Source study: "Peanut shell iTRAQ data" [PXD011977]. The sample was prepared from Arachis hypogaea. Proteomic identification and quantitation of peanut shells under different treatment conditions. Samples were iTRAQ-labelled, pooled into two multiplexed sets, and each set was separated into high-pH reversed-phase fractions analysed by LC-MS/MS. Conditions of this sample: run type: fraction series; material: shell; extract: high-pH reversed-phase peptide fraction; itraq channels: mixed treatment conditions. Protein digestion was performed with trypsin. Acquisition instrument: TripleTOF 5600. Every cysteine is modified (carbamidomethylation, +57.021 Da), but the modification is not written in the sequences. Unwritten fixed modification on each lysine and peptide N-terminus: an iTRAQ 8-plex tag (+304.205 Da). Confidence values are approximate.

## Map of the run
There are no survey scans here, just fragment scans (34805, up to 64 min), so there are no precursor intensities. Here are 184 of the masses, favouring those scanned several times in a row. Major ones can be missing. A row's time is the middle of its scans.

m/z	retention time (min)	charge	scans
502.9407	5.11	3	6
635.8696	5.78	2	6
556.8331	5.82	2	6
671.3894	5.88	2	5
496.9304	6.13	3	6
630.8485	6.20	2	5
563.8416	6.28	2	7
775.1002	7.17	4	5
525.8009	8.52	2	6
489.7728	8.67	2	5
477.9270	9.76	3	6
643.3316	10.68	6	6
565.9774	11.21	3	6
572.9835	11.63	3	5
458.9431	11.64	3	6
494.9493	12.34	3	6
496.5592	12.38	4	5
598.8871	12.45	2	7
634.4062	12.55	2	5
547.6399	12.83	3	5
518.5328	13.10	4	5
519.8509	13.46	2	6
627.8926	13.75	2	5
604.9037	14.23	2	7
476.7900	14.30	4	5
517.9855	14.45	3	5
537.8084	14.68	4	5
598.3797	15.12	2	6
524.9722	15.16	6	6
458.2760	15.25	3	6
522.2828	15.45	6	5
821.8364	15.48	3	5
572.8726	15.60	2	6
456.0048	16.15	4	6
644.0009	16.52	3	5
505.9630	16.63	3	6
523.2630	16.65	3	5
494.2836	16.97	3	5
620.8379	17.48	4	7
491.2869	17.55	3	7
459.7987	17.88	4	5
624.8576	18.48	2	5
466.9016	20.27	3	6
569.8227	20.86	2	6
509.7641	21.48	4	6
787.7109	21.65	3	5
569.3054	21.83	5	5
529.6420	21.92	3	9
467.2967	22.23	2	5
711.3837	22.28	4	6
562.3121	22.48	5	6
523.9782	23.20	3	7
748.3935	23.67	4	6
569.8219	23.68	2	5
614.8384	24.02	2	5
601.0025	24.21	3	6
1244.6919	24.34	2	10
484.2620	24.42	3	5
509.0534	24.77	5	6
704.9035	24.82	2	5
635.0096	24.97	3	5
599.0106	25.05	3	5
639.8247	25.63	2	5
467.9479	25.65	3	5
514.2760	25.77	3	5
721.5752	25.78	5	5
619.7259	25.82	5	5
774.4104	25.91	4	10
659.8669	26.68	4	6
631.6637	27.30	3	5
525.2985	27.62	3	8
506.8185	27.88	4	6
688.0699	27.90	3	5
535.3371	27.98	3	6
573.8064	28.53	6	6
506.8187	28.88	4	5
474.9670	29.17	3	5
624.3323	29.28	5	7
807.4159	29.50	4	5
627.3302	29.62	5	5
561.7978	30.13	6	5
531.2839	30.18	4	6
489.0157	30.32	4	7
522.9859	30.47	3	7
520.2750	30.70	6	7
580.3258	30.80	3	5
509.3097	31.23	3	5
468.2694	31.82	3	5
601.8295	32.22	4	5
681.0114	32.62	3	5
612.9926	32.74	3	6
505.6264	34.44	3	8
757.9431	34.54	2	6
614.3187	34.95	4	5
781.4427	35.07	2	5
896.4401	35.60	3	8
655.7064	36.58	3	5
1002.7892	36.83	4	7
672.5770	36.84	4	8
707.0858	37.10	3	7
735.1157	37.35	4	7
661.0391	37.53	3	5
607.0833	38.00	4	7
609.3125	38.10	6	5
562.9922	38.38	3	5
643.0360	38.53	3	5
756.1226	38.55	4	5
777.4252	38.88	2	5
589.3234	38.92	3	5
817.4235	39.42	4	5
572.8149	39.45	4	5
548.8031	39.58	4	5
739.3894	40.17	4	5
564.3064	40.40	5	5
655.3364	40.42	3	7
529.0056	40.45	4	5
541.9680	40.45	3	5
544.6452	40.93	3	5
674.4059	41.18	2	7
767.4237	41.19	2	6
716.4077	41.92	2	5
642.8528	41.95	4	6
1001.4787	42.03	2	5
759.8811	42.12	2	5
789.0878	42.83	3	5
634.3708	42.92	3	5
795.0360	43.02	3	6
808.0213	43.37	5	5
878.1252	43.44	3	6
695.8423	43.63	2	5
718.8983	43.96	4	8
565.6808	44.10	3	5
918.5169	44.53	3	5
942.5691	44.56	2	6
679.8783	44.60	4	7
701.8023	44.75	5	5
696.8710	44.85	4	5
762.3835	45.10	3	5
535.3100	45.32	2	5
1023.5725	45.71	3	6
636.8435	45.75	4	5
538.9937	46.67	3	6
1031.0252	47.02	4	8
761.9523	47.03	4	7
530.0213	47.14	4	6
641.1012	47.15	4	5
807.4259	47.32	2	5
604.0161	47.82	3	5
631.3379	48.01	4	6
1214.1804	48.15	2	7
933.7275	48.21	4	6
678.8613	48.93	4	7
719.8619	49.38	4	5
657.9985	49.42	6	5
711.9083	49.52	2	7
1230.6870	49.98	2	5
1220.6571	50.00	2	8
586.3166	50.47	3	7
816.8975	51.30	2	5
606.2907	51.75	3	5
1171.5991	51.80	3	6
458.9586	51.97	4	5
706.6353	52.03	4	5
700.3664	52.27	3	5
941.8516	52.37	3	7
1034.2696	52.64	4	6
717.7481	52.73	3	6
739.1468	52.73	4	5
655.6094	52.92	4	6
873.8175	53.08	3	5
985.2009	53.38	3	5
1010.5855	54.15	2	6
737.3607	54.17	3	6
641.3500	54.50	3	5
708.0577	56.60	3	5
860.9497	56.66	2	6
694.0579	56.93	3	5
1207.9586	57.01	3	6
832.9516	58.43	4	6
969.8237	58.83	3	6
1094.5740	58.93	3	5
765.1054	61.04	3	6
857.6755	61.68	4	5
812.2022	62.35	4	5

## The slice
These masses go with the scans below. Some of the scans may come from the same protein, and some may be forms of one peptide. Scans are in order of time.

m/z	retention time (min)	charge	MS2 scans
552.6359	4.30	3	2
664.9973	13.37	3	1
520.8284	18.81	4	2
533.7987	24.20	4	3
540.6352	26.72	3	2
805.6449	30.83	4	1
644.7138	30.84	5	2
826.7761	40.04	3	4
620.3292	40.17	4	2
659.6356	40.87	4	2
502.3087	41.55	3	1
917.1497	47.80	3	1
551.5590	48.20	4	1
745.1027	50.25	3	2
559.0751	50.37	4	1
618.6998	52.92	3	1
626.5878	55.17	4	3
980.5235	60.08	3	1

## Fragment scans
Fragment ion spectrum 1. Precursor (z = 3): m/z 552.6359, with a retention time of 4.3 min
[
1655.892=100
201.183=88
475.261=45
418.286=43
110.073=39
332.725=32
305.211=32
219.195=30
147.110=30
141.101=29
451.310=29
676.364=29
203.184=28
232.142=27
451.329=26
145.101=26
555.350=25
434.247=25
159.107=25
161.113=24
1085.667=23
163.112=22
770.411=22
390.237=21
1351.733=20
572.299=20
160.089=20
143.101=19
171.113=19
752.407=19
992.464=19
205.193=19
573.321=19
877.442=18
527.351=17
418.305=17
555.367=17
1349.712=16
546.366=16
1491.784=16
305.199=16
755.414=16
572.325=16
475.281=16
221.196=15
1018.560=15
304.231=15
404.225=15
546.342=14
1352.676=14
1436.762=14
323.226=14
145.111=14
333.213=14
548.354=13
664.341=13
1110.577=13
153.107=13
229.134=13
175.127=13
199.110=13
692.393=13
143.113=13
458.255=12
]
Labelled peaks:
451.310 y1 +K
332.725 y3++ +GR
390.237 y4++ +D
1110.577 y7 +SED
418.305 b1 +I
546.366 b2 +Q
877.442 b5 +SED
992.464 b6 +D
305.211 tag ion
Likeliest peptide: IQSEDDGRK
Probability correct: 0.35
Lower-ranked matches: something unlisted - 0.65

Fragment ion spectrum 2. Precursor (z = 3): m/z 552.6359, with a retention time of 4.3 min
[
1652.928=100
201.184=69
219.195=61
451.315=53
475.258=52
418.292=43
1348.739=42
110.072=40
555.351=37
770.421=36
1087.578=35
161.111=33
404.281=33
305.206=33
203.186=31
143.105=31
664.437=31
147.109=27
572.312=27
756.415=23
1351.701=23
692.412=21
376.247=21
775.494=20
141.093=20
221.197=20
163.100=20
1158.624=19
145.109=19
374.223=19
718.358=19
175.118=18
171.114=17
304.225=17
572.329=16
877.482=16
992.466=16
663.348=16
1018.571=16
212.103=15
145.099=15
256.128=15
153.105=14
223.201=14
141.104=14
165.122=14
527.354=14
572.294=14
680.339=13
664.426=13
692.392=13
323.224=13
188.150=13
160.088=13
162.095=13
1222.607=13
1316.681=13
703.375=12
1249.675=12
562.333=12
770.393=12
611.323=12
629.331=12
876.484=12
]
Labelled peaks: no assignments
Likeliest peptide: unidentified

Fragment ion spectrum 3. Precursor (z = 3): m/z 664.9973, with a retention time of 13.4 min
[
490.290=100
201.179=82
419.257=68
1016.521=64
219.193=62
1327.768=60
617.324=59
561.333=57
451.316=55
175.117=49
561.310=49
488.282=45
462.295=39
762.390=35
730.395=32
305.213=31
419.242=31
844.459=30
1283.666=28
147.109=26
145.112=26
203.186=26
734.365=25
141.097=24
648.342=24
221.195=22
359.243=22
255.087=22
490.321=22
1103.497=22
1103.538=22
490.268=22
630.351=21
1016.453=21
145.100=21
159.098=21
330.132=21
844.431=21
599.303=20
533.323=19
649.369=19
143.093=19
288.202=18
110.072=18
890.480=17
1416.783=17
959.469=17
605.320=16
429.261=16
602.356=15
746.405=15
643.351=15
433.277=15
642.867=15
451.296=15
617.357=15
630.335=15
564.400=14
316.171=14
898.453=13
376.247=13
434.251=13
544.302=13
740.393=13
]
Labelled peaks:
175.117 y1 +R
288.202 y2 +I
359.243 y3 +A
488.282 y4 +E
617.324 y5 +E
730.395 y6 +I
844.459 y7 +N
959.469 y8 +D
1016.521 y9 +G
1103.538 y10 +S
419.257 b1 +N
490.290 b2 +A
561.333 b3 +A
762.390 b5 +SN
890.480 b6 +Q
599.303 y5-H2O
544.302 b3-NH3
630.351 b4-H2O
462.295 a2
330.132 EEA internal
305.213 tag ion
Likeliest peptide: NAASNQSGDNIEEAIR
Probability correct: 0.99

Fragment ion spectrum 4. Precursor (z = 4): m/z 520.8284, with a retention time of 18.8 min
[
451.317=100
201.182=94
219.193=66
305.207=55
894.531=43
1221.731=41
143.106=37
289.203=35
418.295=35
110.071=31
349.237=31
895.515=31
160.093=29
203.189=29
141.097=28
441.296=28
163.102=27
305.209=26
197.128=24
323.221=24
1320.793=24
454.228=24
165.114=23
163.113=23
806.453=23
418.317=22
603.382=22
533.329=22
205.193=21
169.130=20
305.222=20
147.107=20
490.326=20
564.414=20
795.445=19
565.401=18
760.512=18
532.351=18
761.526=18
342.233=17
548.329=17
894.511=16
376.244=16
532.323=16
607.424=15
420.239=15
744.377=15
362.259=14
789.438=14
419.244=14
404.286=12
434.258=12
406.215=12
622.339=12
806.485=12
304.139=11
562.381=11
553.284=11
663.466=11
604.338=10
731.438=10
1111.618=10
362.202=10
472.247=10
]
Labelled peaks:
451.317 y1 +K
663.466 y3 +VI
760.512 y4 +P
418.295 b1 +I
603.382 b3 +NA
789.438 b5 +EG
1221.731 b6 +K
1320.793 b7 +V
806.485 b10-H2O++
305.209 tag ion
Likeliest peptide: INAEGKVPVIK
Probability correct: 0.85
Lower-ranked matches: something unlisted - 0.15

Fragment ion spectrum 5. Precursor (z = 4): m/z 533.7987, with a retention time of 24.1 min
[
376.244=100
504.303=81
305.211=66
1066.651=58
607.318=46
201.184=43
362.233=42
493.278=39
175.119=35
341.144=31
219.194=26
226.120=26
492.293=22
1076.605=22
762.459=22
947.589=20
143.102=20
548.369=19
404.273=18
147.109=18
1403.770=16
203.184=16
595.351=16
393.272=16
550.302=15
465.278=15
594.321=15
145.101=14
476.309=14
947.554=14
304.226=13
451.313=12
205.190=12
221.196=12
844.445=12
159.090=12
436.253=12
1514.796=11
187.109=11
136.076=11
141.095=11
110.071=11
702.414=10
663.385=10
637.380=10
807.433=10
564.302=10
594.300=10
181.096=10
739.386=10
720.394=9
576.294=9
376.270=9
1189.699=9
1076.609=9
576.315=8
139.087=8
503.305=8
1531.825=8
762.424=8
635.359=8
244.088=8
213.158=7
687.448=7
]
Labelled peaks:
451.313 y1 +K
548.369 y2 +P
947.589 y5 +GWR
1076.609 y6 +E
1189.699 y7 +I
595.351 y7++
1403.770 y9 +DV
702.414 y9++
1531.825 y10 +Q
376.244 b1 +A
504.303 b2 +Q
844.445 b5 +PQD
687.448 y3-NH3
1514.796 y10-NH3
476.309 a2
341.144 PQD internal
159.090 imm. W
305.211 tag ion
Likeliest peptide: AQPQDVIEGWRPK
Probability correct: 0.99

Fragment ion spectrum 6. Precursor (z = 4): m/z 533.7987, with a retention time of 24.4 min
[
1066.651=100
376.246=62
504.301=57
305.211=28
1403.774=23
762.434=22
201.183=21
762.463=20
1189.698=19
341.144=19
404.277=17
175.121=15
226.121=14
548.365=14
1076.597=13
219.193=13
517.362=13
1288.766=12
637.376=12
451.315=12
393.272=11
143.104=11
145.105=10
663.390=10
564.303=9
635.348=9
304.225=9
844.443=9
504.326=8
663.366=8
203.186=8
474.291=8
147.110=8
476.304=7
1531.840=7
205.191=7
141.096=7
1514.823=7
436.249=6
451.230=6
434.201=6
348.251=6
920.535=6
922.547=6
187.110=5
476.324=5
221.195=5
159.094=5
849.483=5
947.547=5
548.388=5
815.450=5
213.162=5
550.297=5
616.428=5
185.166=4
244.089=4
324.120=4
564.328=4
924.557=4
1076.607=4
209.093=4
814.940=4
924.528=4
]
Same precursor as scan 5 and at about the same time. Recurring here: scan 5's b2, b5, y1, y2, y6, y7, y9 and y10.
Labelled peaks:
451.315 y1 +K
548.365 y2 +P
947.547 y5 +GWR
474.291 y5++
1076.607 y6 +E
1189.698 y7 +I
1288.766 y8 +V
1403.774 y9 +D
1531.840 y10 +Q
814.940 y11++ +P
376.246 b1 +A
504.301 b2 +Q
844.443 b5 +PQD
1514.823 y10-NH3
348.251 a1
476.304 a2
341.144 PQD internal
159.094 imm. W
305.211 tag ion
Likeliest peptide: AQPQDVIEGWRPK
Probability correct: 0.99

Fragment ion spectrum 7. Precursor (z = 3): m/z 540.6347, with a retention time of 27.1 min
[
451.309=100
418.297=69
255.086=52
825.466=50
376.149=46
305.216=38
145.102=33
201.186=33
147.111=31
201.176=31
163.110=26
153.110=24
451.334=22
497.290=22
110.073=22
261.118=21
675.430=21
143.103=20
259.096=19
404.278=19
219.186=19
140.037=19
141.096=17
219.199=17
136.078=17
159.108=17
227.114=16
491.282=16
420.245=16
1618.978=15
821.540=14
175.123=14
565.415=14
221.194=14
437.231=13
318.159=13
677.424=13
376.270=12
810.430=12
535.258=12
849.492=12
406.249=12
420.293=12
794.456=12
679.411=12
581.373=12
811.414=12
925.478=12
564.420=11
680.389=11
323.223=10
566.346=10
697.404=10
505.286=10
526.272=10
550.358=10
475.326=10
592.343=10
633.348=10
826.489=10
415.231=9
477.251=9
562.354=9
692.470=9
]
Labelled peaks: no assignments
Likeliest peptide: no confident match

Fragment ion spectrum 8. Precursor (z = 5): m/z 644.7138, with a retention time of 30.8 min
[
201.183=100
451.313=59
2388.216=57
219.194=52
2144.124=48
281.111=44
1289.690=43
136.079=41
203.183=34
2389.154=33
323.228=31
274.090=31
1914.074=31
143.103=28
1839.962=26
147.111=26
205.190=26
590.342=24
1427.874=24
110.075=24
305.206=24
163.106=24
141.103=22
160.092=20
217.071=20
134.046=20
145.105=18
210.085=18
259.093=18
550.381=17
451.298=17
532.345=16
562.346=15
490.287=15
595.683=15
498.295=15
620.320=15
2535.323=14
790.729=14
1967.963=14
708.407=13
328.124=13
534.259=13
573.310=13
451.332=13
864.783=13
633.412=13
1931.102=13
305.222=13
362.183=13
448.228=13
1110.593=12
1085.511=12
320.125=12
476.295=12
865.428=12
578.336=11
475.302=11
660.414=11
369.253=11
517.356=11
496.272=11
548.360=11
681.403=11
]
Labelled peaks:
134.046 y1 +D
281.111 y2 +F
369.253 b1++ +K
498.295 b3++ +EE
1427.874 b4 +K
595.683 b7+++ +VEE
1914.074 b8 +E
2144.124 b10 +DD
2388.216 b12 +ED
2535.323 b13 +F
864.783 b14+++ +G
Likeliest peptide: KEEKVEEEDDEDFGM(ox)SLFD
Probability correct: 0.99

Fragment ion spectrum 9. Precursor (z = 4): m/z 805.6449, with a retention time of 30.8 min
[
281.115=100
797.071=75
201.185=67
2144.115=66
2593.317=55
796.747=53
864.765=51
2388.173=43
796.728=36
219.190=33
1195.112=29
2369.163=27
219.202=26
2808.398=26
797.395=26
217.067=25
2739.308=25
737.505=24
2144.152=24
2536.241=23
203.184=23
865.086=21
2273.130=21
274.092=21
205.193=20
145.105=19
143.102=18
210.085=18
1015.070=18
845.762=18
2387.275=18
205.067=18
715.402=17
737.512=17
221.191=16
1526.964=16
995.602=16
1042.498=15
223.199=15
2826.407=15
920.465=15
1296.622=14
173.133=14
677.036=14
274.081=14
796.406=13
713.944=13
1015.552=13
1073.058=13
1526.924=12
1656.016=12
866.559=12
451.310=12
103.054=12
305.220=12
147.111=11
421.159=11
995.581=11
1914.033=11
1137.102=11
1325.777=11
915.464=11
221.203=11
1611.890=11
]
Same neutral mass as scan 8, at another charge and at about the same time. The peaks in common include scan 8's b10, b12, b14+++ and y2.
Labelled peaks:
281.115 y2 +FD
737.512 b1 +K
866.559 b2 +E
995.602 b3 +E
1526.964 b5 +KV
1656.016 b6 +E
1015.070 b9++ +EED
677.036 b9+++
2144.152 b10 +D
715.402 b10+++
1137.102 b11++ +E
2388.173 b12 +D
796.747 b12+++
845.762 b13+++ +F
864.765 b14+++ +G
2739.308 b15 +M(ox)
2826.407 b16 +S
2808.398 b16-H2O
Likeliest peptide: KEEKVEEEDDEDFGM(ox)SLFD
Probability correct: 0.99

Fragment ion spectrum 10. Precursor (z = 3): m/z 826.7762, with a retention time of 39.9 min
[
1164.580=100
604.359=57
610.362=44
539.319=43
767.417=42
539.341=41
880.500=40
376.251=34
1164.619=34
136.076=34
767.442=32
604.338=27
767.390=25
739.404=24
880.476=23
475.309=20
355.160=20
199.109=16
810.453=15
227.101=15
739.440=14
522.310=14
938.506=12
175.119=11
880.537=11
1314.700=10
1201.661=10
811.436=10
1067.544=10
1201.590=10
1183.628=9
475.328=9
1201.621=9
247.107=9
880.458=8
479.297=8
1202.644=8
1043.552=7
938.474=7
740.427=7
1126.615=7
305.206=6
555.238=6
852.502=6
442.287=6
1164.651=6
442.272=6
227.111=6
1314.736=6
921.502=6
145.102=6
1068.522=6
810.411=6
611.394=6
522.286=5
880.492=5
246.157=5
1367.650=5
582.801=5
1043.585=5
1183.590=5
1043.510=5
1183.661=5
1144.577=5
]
Labelled peaks:
175.119 y1 +R
246.157 y2 +A
442.272 y4 +PV
610.362 y6 +AP
739.404 y7 +E
810.453 y8 +A
938.506 y9 +Q
1067.544 y10 +E
1164.619 y11 +P
582.801 y11++
376.251 b1 +A
604.359 b3 +VE
767.417 b4 +Y
880.500 b5 +L
1043.585 b6 +Y
1201.621 b8 +TG
1314.736 b9 +I
522.310 y5-NH3
1043.510 y19-NH3++
1126.615 b7-H2O
1183.628 b8-H2O
199.109 PE-CO internal
227.101 PE internal
355.160 PEQ internal
555.238 PEQAE internal
136.076 imm. Y
Likeliest peptide: AVEYLYTGIPEQAEAPPVAR
Probability correct: 0.99

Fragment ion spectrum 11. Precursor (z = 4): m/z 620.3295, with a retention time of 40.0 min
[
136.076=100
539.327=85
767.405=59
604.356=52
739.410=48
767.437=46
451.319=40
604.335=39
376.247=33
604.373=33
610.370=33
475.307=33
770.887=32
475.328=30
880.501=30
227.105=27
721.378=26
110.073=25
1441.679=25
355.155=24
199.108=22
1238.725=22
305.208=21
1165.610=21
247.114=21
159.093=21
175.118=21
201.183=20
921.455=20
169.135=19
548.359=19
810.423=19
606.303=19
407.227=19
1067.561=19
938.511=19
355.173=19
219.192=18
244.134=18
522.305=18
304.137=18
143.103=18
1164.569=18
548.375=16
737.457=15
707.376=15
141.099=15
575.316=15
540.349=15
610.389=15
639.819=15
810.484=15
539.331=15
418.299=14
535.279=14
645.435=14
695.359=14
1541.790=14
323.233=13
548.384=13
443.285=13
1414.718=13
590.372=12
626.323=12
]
The same neutral mass as scan 10, in a different charge state and at about the same time. Shared peaks include scan 10's b1, b3, b5, y1, y6, y7, y9 and y10.
Labelled peaks:
175.118 y1 +R
539.331 y5
610.370 y6 +A
739.410 y7 +E
938.511 y9 +QA
1067.561 y10 +E
376.247 b1 +A
475.328 b2 +V
604.356 b3 +E
767.437 b4 +Y
880.501 b5 +L
522.305 y5-NH3
136.076 imm. Y
Likeliest peptide: AVEYLYTGIPEQAEAPPVAR
Probability correct: 0.99

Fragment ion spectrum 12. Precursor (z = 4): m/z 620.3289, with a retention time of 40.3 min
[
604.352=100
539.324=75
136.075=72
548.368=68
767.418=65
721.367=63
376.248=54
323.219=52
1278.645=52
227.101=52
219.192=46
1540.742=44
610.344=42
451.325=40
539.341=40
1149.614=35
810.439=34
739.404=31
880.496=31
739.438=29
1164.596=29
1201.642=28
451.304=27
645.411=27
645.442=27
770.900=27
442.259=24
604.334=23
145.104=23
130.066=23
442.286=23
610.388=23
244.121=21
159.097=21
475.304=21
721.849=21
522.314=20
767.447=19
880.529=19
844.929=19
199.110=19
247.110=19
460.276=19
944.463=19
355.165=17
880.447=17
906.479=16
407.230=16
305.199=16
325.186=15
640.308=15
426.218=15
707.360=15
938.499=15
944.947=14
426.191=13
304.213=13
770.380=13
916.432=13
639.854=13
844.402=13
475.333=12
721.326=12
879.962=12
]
The same precursor as scan 11 and at about the same time. The peaks in common include that scan's b1, b3, b5, y5, y7 and y9.
Labelled peaks:
539.324 y5
739.404 y7 +EA
810.439 y8 +A
938.499 y9 +Q
1164.596 y11 +PE
376.248 b1 +A
604.352 b3 +VE
767.418 b4 +Y
880.496 b5 +L
1201.642 b8 +YTG
136.075 imm. Y
Likeliest peptide: AVEYLYTGIPEQAEAPPVAR
Probability correct: 0.99

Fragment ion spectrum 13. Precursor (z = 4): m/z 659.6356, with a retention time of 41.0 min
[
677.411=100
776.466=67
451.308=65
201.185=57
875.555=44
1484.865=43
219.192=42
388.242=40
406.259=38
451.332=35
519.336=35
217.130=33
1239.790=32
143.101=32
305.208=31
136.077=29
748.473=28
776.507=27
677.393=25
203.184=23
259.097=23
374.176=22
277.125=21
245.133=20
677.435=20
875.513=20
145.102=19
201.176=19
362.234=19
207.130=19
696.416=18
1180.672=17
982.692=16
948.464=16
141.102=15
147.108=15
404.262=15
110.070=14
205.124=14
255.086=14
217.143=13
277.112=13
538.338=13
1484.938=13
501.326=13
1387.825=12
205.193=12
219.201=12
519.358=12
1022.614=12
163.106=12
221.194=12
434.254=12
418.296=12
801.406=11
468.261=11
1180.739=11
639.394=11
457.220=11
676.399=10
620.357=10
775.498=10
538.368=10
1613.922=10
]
Labelled peaks:
451.308 y1 +K
982.692 y3 +VK
1387.825 y6 +FEE
1484.865 y7 +P
1613.922 y8 +E
406.259 b1 +T
519.336 b2 +I
677.411 b4 +TG
776.466 b5 +V
875.555 b6 +V
1022.614 b7 +F
501.326 b2-H2O
305.208 tag ion
Likeliest peptide: TITGVVFEPFEEVKK
Probability correct: 0.50
Lower-ranked matches: TLTGVVFEPFEEVKK - 0.50

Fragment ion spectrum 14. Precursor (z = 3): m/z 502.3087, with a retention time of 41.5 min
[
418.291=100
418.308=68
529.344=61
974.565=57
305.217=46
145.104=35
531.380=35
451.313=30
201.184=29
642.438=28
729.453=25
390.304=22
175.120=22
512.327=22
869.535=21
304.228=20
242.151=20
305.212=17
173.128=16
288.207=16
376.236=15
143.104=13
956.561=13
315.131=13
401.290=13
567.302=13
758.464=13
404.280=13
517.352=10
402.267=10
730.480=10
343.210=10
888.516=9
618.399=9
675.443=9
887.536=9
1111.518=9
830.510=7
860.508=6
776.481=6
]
Labelled peaks:
175.120 y1 +R
288.207 y2 +L
401.290 y3 +L
529.344 y4 +Q
642.438 y5 +L
729.453 y6 +S
830.510 y7 +T
887.536 y8 +G
974.565 y9 +S
418.291 b1 +L
531.380 b2 +I
675.443 b4 +SG
776.481 b5 +T
512.327 y4-NH3
869.535 y8-H2O
956.561 y9-H2O
758.464 b5-H2O
390.304 a1
242.151 LQ internal
305.212 tag ion
Likeliest peptide: LISGTSLQLLR
Probability correct: 0.99

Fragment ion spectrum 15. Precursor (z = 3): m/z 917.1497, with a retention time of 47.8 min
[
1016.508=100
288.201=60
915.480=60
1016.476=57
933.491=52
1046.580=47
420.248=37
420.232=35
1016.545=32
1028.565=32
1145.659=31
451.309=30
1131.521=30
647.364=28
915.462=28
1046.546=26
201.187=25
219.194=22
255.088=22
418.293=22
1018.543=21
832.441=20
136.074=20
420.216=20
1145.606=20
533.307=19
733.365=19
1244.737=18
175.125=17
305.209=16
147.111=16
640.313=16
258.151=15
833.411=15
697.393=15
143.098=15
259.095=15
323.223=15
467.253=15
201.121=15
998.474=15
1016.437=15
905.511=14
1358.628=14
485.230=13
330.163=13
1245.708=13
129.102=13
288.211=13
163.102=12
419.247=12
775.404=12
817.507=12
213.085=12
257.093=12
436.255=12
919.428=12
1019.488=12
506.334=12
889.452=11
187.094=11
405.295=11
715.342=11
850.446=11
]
Labelled peaks:
288.201 y2 +LR
1016.508 y9
1131.521 y10 +D
1358.628 y12 +NL
420.232 b1 +D
647.364 b3 +IN
832.441 b5 +QG
933.491 b6 +T
1046.580 b7 +L
1145.659 b8 +V
1244.737 b9 +V
715.342 y6-H2O
998.474 y9-H2O
915.480 b6-H2O
1028.565 b7-H2O
485.230 PSVSN internal
305.209 tag ion
Likeliest peptide: DINQGTLVVFNLDPSVSNEDLR
Probability correct: 0.99

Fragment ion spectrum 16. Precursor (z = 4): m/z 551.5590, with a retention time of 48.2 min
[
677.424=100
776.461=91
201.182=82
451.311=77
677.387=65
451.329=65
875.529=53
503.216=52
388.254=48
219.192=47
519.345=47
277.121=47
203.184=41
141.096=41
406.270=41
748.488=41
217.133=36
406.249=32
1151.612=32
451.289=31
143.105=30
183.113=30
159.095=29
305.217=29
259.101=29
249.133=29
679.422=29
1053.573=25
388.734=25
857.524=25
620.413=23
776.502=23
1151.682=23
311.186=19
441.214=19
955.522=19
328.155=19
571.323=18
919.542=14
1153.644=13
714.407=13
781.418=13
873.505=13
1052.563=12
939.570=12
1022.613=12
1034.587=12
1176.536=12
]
Labelled peaks:
451.311 y1 +K
679.422 y3 +EV
955.522 y5 +FE
519.345 b2 +TI
677.424 b4 +TG
875.529 b6 +VV
1022.613 b7 +F
1151.682 b8 +E
1034.587 y6-H2O
857.524 b6-H2O
Likeliest peptide: TITGVVFEPFEEVK
Probability correct: 0.50
Lower-ranked matches: TLTGVVFEPFEEVK - 0.50

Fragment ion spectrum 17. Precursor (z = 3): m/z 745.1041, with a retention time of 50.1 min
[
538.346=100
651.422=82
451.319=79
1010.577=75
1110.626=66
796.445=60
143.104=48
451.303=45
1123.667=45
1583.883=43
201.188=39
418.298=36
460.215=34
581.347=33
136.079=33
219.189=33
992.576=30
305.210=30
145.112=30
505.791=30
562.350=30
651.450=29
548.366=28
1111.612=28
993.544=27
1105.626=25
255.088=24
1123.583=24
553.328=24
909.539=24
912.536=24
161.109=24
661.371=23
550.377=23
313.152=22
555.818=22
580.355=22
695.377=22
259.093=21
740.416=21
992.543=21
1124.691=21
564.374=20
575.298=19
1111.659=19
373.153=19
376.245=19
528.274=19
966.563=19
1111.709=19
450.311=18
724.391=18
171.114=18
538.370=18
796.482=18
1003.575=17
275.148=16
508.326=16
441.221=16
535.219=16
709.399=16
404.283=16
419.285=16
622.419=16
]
Labelled peaks:
451.319 y1 +K
538.346 y2 +S
651.422 y3 +L
912.536 y5 +NF
1110.626 y7 +PT
555.818 y7++
418.298 b1 +L
581.347 b2 +Y
796.445 b5 +TGG
909.539 b6 +I
1010.577 b7 +T
1123.667 b8 +L
992.576 b7-H2O
460.215 PTNF internal
305.210 tag ion
Likeliest peptide: LYTGGITLPTNFLSK
Probability correct: 0.99

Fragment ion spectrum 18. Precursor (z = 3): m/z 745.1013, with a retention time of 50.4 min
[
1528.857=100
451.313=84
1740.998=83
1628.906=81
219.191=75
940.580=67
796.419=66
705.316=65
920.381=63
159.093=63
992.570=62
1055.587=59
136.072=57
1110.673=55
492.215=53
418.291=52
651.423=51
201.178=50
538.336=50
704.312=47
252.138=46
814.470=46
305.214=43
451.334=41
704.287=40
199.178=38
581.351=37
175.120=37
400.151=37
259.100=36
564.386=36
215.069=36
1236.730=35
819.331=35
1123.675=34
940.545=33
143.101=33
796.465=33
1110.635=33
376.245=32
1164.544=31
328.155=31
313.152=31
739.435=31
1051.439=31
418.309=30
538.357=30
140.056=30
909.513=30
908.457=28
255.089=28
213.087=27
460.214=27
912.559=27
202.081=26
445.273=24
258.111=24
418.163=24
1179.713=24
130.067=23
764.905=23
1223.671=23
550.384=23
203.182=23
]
Same precursor as scan 17 and at about the same time. Recurring here: scan 17's b1, b2, b8, y1, y2, y3 and y7.
Labelled peaks:
451.313 y1 +K
538.357 y2 +S
651.423 y3 +L
912.559 y5 +NF
1110.635 y7 +PT
418.291 b1 +L
581.351 b2 +Y
739.435 b4 +TG
796.465 b5 +G
1123.675 b8 +ITL
992.570 b7-H2O
305.214 tag ion
Likeliest peptide: LYTGGITLPTNFLSK
Probability correct: 0.99

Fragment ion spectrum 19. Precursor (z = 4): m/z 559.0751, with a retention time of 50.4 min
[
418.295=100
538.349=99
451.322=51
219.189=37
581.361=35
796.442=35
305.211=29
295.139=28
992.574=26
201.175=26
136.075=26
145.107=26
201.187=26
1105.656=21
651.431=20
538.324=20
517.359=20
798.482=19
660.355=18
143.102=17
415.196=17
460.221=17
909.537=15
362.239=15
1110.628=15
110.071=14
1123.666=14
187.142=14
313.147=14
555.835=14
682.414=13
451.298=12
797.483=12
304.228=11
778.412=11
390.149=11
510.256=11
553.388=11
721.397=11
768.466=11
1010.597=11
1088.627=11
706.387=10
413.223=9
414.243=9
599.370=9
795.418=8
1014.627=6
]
Same neutral mass as scan 18, in a different charge state and at about the same time. The peaks in common include scan 18's b1, b2, b8, y1, y2, y3 and y7.
Labelled peaks:
451.322 y1 +K
538.349 y2 +S
651.431 y3 +L
1110.628 y7
555.835 y7++
418.295 b1 +L
581.361 b2 +Y
682.414 b3 +T
796.442 b5 +GG
909.537 b6 +I
1010.597 b7 +T
1123.666 b8 +L
992.574 b7-H2O
1105.656 b8-H2O
460.221 PTNF internal
136.075 imm. Y
305.211 tag ion
Likeliest peptide: LYTGGITLPTNFLSK
Probability correct: 0.99

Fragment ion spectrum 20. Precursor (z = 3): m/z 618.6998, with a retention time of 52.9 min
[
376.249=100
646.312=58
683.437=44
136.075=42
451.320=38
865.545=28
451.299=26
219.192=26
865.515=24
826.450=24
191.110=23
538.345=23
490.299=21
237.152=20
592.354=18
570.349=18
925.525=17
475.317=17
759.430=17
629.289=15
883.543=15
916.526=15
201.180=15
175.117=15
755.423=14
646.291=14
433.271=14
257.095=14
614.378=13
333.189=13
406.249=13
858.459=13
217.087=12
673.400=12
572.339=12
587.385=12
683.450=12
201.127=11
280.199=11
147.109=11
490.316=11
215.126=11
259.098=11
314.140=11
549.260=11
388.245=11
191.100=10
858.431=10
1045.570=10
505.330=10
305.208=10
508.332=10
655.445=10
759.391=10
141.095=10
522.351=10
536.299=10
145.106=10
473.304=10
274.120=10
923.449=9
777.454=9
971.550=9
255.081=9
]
Labelled peaks:
175.117 y1 +R
333.189 y3 +TG
549.260 y5 +SE
646.312 y6 +P
759.391 y7 +L
858.459 y8 +V
971.550 y9 +L
376.249 b1 +A
473.304 b2 +P
570.349 b3 +P
683.437 b4 +I
883.543 b6 +LS
629.289 y6-NH3
865.545 b6-H2O
655.445 a4
Likeliest peptide: APPILSLVLPSETGR
Probability correct: 0.99

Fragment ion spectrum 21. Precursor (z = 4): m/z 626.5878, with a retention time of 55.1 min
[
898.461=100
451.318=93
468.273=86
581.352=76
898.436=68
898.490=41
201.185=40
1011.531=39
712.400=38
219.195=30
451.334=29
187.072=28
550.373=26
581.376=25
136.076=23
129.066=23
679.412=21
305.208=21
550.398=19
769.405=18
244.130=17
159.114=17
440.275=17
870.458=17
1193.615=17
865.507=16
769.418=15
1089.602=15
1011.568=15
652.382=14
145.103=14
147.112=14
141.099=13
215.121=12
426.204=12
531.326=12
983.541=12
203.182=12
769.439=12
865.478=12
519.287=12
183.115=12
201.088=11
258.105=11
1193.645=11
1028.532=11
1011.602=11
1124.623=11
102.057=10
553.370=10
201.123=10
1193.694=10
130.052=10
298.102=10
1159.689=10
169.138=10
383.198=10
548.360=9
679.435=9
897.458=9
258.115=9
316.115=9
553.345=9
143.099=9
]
Labelled peaks:
451.318 y1 +K
550.398 y2 +V
679.435 y3 +E
865.507 y5 +GE
1193.645 y9
468.273 b1 +Y
581.352 b2 +L
712.400 b3 +M
769.418 b4 +G
898.461 b5 +E
1011.531 b6 +I
1124.623 b7 +L
440.275 a1
553.370 a2
129.066 GA internal
187.072 GE internal
201.088 AE internal
201.123 LS internal
244.130 SVG internal
298.102 GEE-H2O internal
316.115 GEE internal
136.076 imm. Y
Likeliest peptide: YLMGEILSVGAEAGEEVK
Probability correct: 0.99

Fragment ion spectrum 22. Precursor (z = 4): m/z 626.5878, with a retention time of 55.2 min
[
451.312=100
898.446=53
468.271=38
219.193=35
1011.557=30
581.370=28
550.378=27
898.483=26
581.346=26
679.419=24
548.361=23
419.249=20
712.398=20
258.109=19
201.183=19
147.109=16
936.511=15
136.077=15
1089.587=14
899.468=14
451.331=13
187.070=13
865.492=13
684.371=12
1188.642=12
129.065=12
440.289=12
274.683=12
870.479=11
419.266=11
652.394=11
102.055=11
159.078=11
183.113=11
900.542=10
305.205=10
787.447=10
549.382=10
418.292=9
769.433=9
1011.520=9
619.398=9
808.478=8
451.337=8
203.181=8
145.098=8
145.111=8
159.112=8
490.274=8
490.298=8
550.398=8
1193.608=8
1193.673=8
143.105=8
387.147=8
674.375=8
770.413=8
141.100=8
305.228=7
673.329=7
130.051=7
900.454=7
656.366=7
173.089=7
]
Same precursor as scan 21 and at about the same time. Shared peaks include that scan's b1, b3, b4, y1, y3 and y5.
Labelled peaks:
451.312 y1 +K
550.378 y2 +V
679.419 y3 +E
808.478 y4 +E
865.492 y5 +G
1193.608 y9
468.271 b1 +Y
581.370 b2 +L
712.398 b3 +M
769.433 b4 +G
1011.557 b6 +EI
1193.673 b8-H2O
440.289 a1
258.109 GAE internal
387.147 EAGE internal
102.055 imm. E
136.077 imm. Y
Likeliest peptide: YLMGEILSVGAEAGEEVK
Probability correct: 0.99

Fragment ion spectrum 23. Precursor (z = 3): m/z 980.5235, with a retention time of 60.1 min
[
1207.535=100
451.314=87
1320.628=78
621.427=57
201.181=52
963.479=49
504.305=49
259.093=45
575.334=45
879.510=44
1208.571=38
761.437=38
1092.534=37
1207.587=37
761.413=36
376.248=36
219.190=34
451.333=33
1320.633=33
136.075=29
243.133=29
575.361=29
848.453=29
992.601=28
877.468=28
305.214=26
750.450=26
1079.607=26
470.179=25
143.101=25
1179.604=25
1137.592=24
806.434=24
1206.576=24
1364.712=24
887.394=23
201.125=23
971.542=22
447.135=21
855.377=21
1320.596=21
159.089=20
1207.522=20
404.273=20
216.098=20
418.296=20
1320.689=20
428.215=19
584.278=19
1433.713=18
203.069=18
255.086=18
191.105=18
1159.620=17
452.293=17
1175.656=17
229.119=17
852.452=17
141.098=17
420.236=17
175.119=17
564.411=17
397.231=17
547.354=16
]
Labelled peaks:
451.314 y1 +K
564.411 y2 +L
621.427 y3 +G
879.510 y5 +EE
992.601 y6 +L
1079.607 y7 +S
376.248 b1 +A
504.305 b2 +Q
761.437 b4 +AW
848.453 b5 +S
963.479 b6 +D
1092.534 b7 +E
1207.535 b8 +D
1320.633 b9 +L
1433.713 b10 +L
1175.656 y8-H2O
547.354 a3
428.215 EALN internal
447.135 SDED internal
159.089 imm. W
305.214 tag ion
Likeliest peptide: AQAWSDEDLLEALNSLEEGLK
Probability correct: 0.99

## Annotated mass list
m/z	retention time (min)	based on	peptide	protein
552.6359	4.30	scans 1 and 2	IQSEDDGRK (only a guess)	pyridoxal kinase (A0A445CRE7), if the peptide is right
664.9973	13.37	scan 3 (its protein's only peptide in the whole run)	NAASNQSGDNIEEAIR	C3H1-type domain-containing protein (A0A444YDZ0) (rests on one peptide)
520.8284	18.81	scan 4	INAEGKVPVIK	GST N-terminal domain-containing protein (A0A445DQE6)
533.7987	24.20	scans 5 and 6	AQPQDVIEGWRPK	GST N-terminal domain-containing protein (A0A445DQE6)
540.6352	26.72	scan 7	unlabelled	-
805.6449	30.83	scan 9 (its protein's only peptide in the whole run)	KEEKVEEEDDEDFGM(ox)SLFD	60S acidic ribosomal protein P3 (A0A445B993) (rests on one peptide)
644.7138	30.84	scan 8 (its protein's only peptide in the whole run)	KEEKVEEEDDEDFGM(ox)SLFD	60S acidic ribosomal protein P3 (A0A445B993) (rests on one peptide)
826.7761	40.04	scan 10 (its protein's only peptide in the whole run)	AVEYLYTGIPEQAEAPPVAR	Ubiquitin receptor RAD23 (A0A445BEN5) (rests on one peptide)
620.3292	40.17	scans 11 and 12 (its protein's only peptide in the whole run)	AVEYLYTGIPEQAEAPPVAR	Ubiquitin receptor RAD23 (A0A445BEN5) (rests on one peptide)
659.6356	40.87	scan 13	TITGVVFEPFEEVKK (I or L uncertain)	Ferritin (A0A445C556)
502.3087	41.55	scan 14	LISGTSLQLLR	V-type proton ATPase subunit H (A0A445APS4)
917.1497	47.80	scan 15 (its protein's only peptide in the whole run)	DINQGTLVVFNLDPSVSNEDLR	RRM domain-containing protein (A0A445DVF2) (rests on one peptide)
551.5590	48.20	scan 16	TITGVVFEPFEEVK (I or L uncertain)	Ferritin (A0A445C556)
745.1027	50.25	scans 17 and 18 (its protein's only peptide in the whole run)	LYTGGITLPTNFLSK	Lipoxygenase (A0A444Y8X9) (rests on one peptide)
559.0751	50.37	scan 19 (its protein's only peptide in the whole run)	LYTGGITLPTNFLSK	Lipoxygenase (A0A444Y8X9) (rests on one peptide)
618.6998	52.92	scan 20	APPILSLVLPSETGR	pyridoxal kinase (A0A445CRE7)
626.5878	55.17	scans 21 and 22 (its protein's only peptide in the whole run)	YLMGEILSVGAEAGEEVK	20 kDa chaperonin-like (A0A6B9V6B8) (rests on one peptide)
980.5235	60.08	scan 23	AQAWSDEDLLEALNSLEEGLK	V-type proton ATPase subunit H (A0A445APS4)

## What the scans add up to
- Scans 4, 5 and 6: 2 peptides of GST N-terminal domain-containing protein (Ahy_A03g011327, A0A445DQE6). These scans cover residues 105-115 and 248-260 of its 263 residues.
- Scans 13 and 16: 2 peptides of Ferritin (Ahy_A07g031814, A0A445C556). These scans cover residues 60-74 of its 283 residues.
- Scans 14 and 23: 2 peptides of V-type proton ATPase subunit H (Ahy_B01g052559, A0A445APS4). These scans cover residues 51-61 and 322-342 of its 470 residues.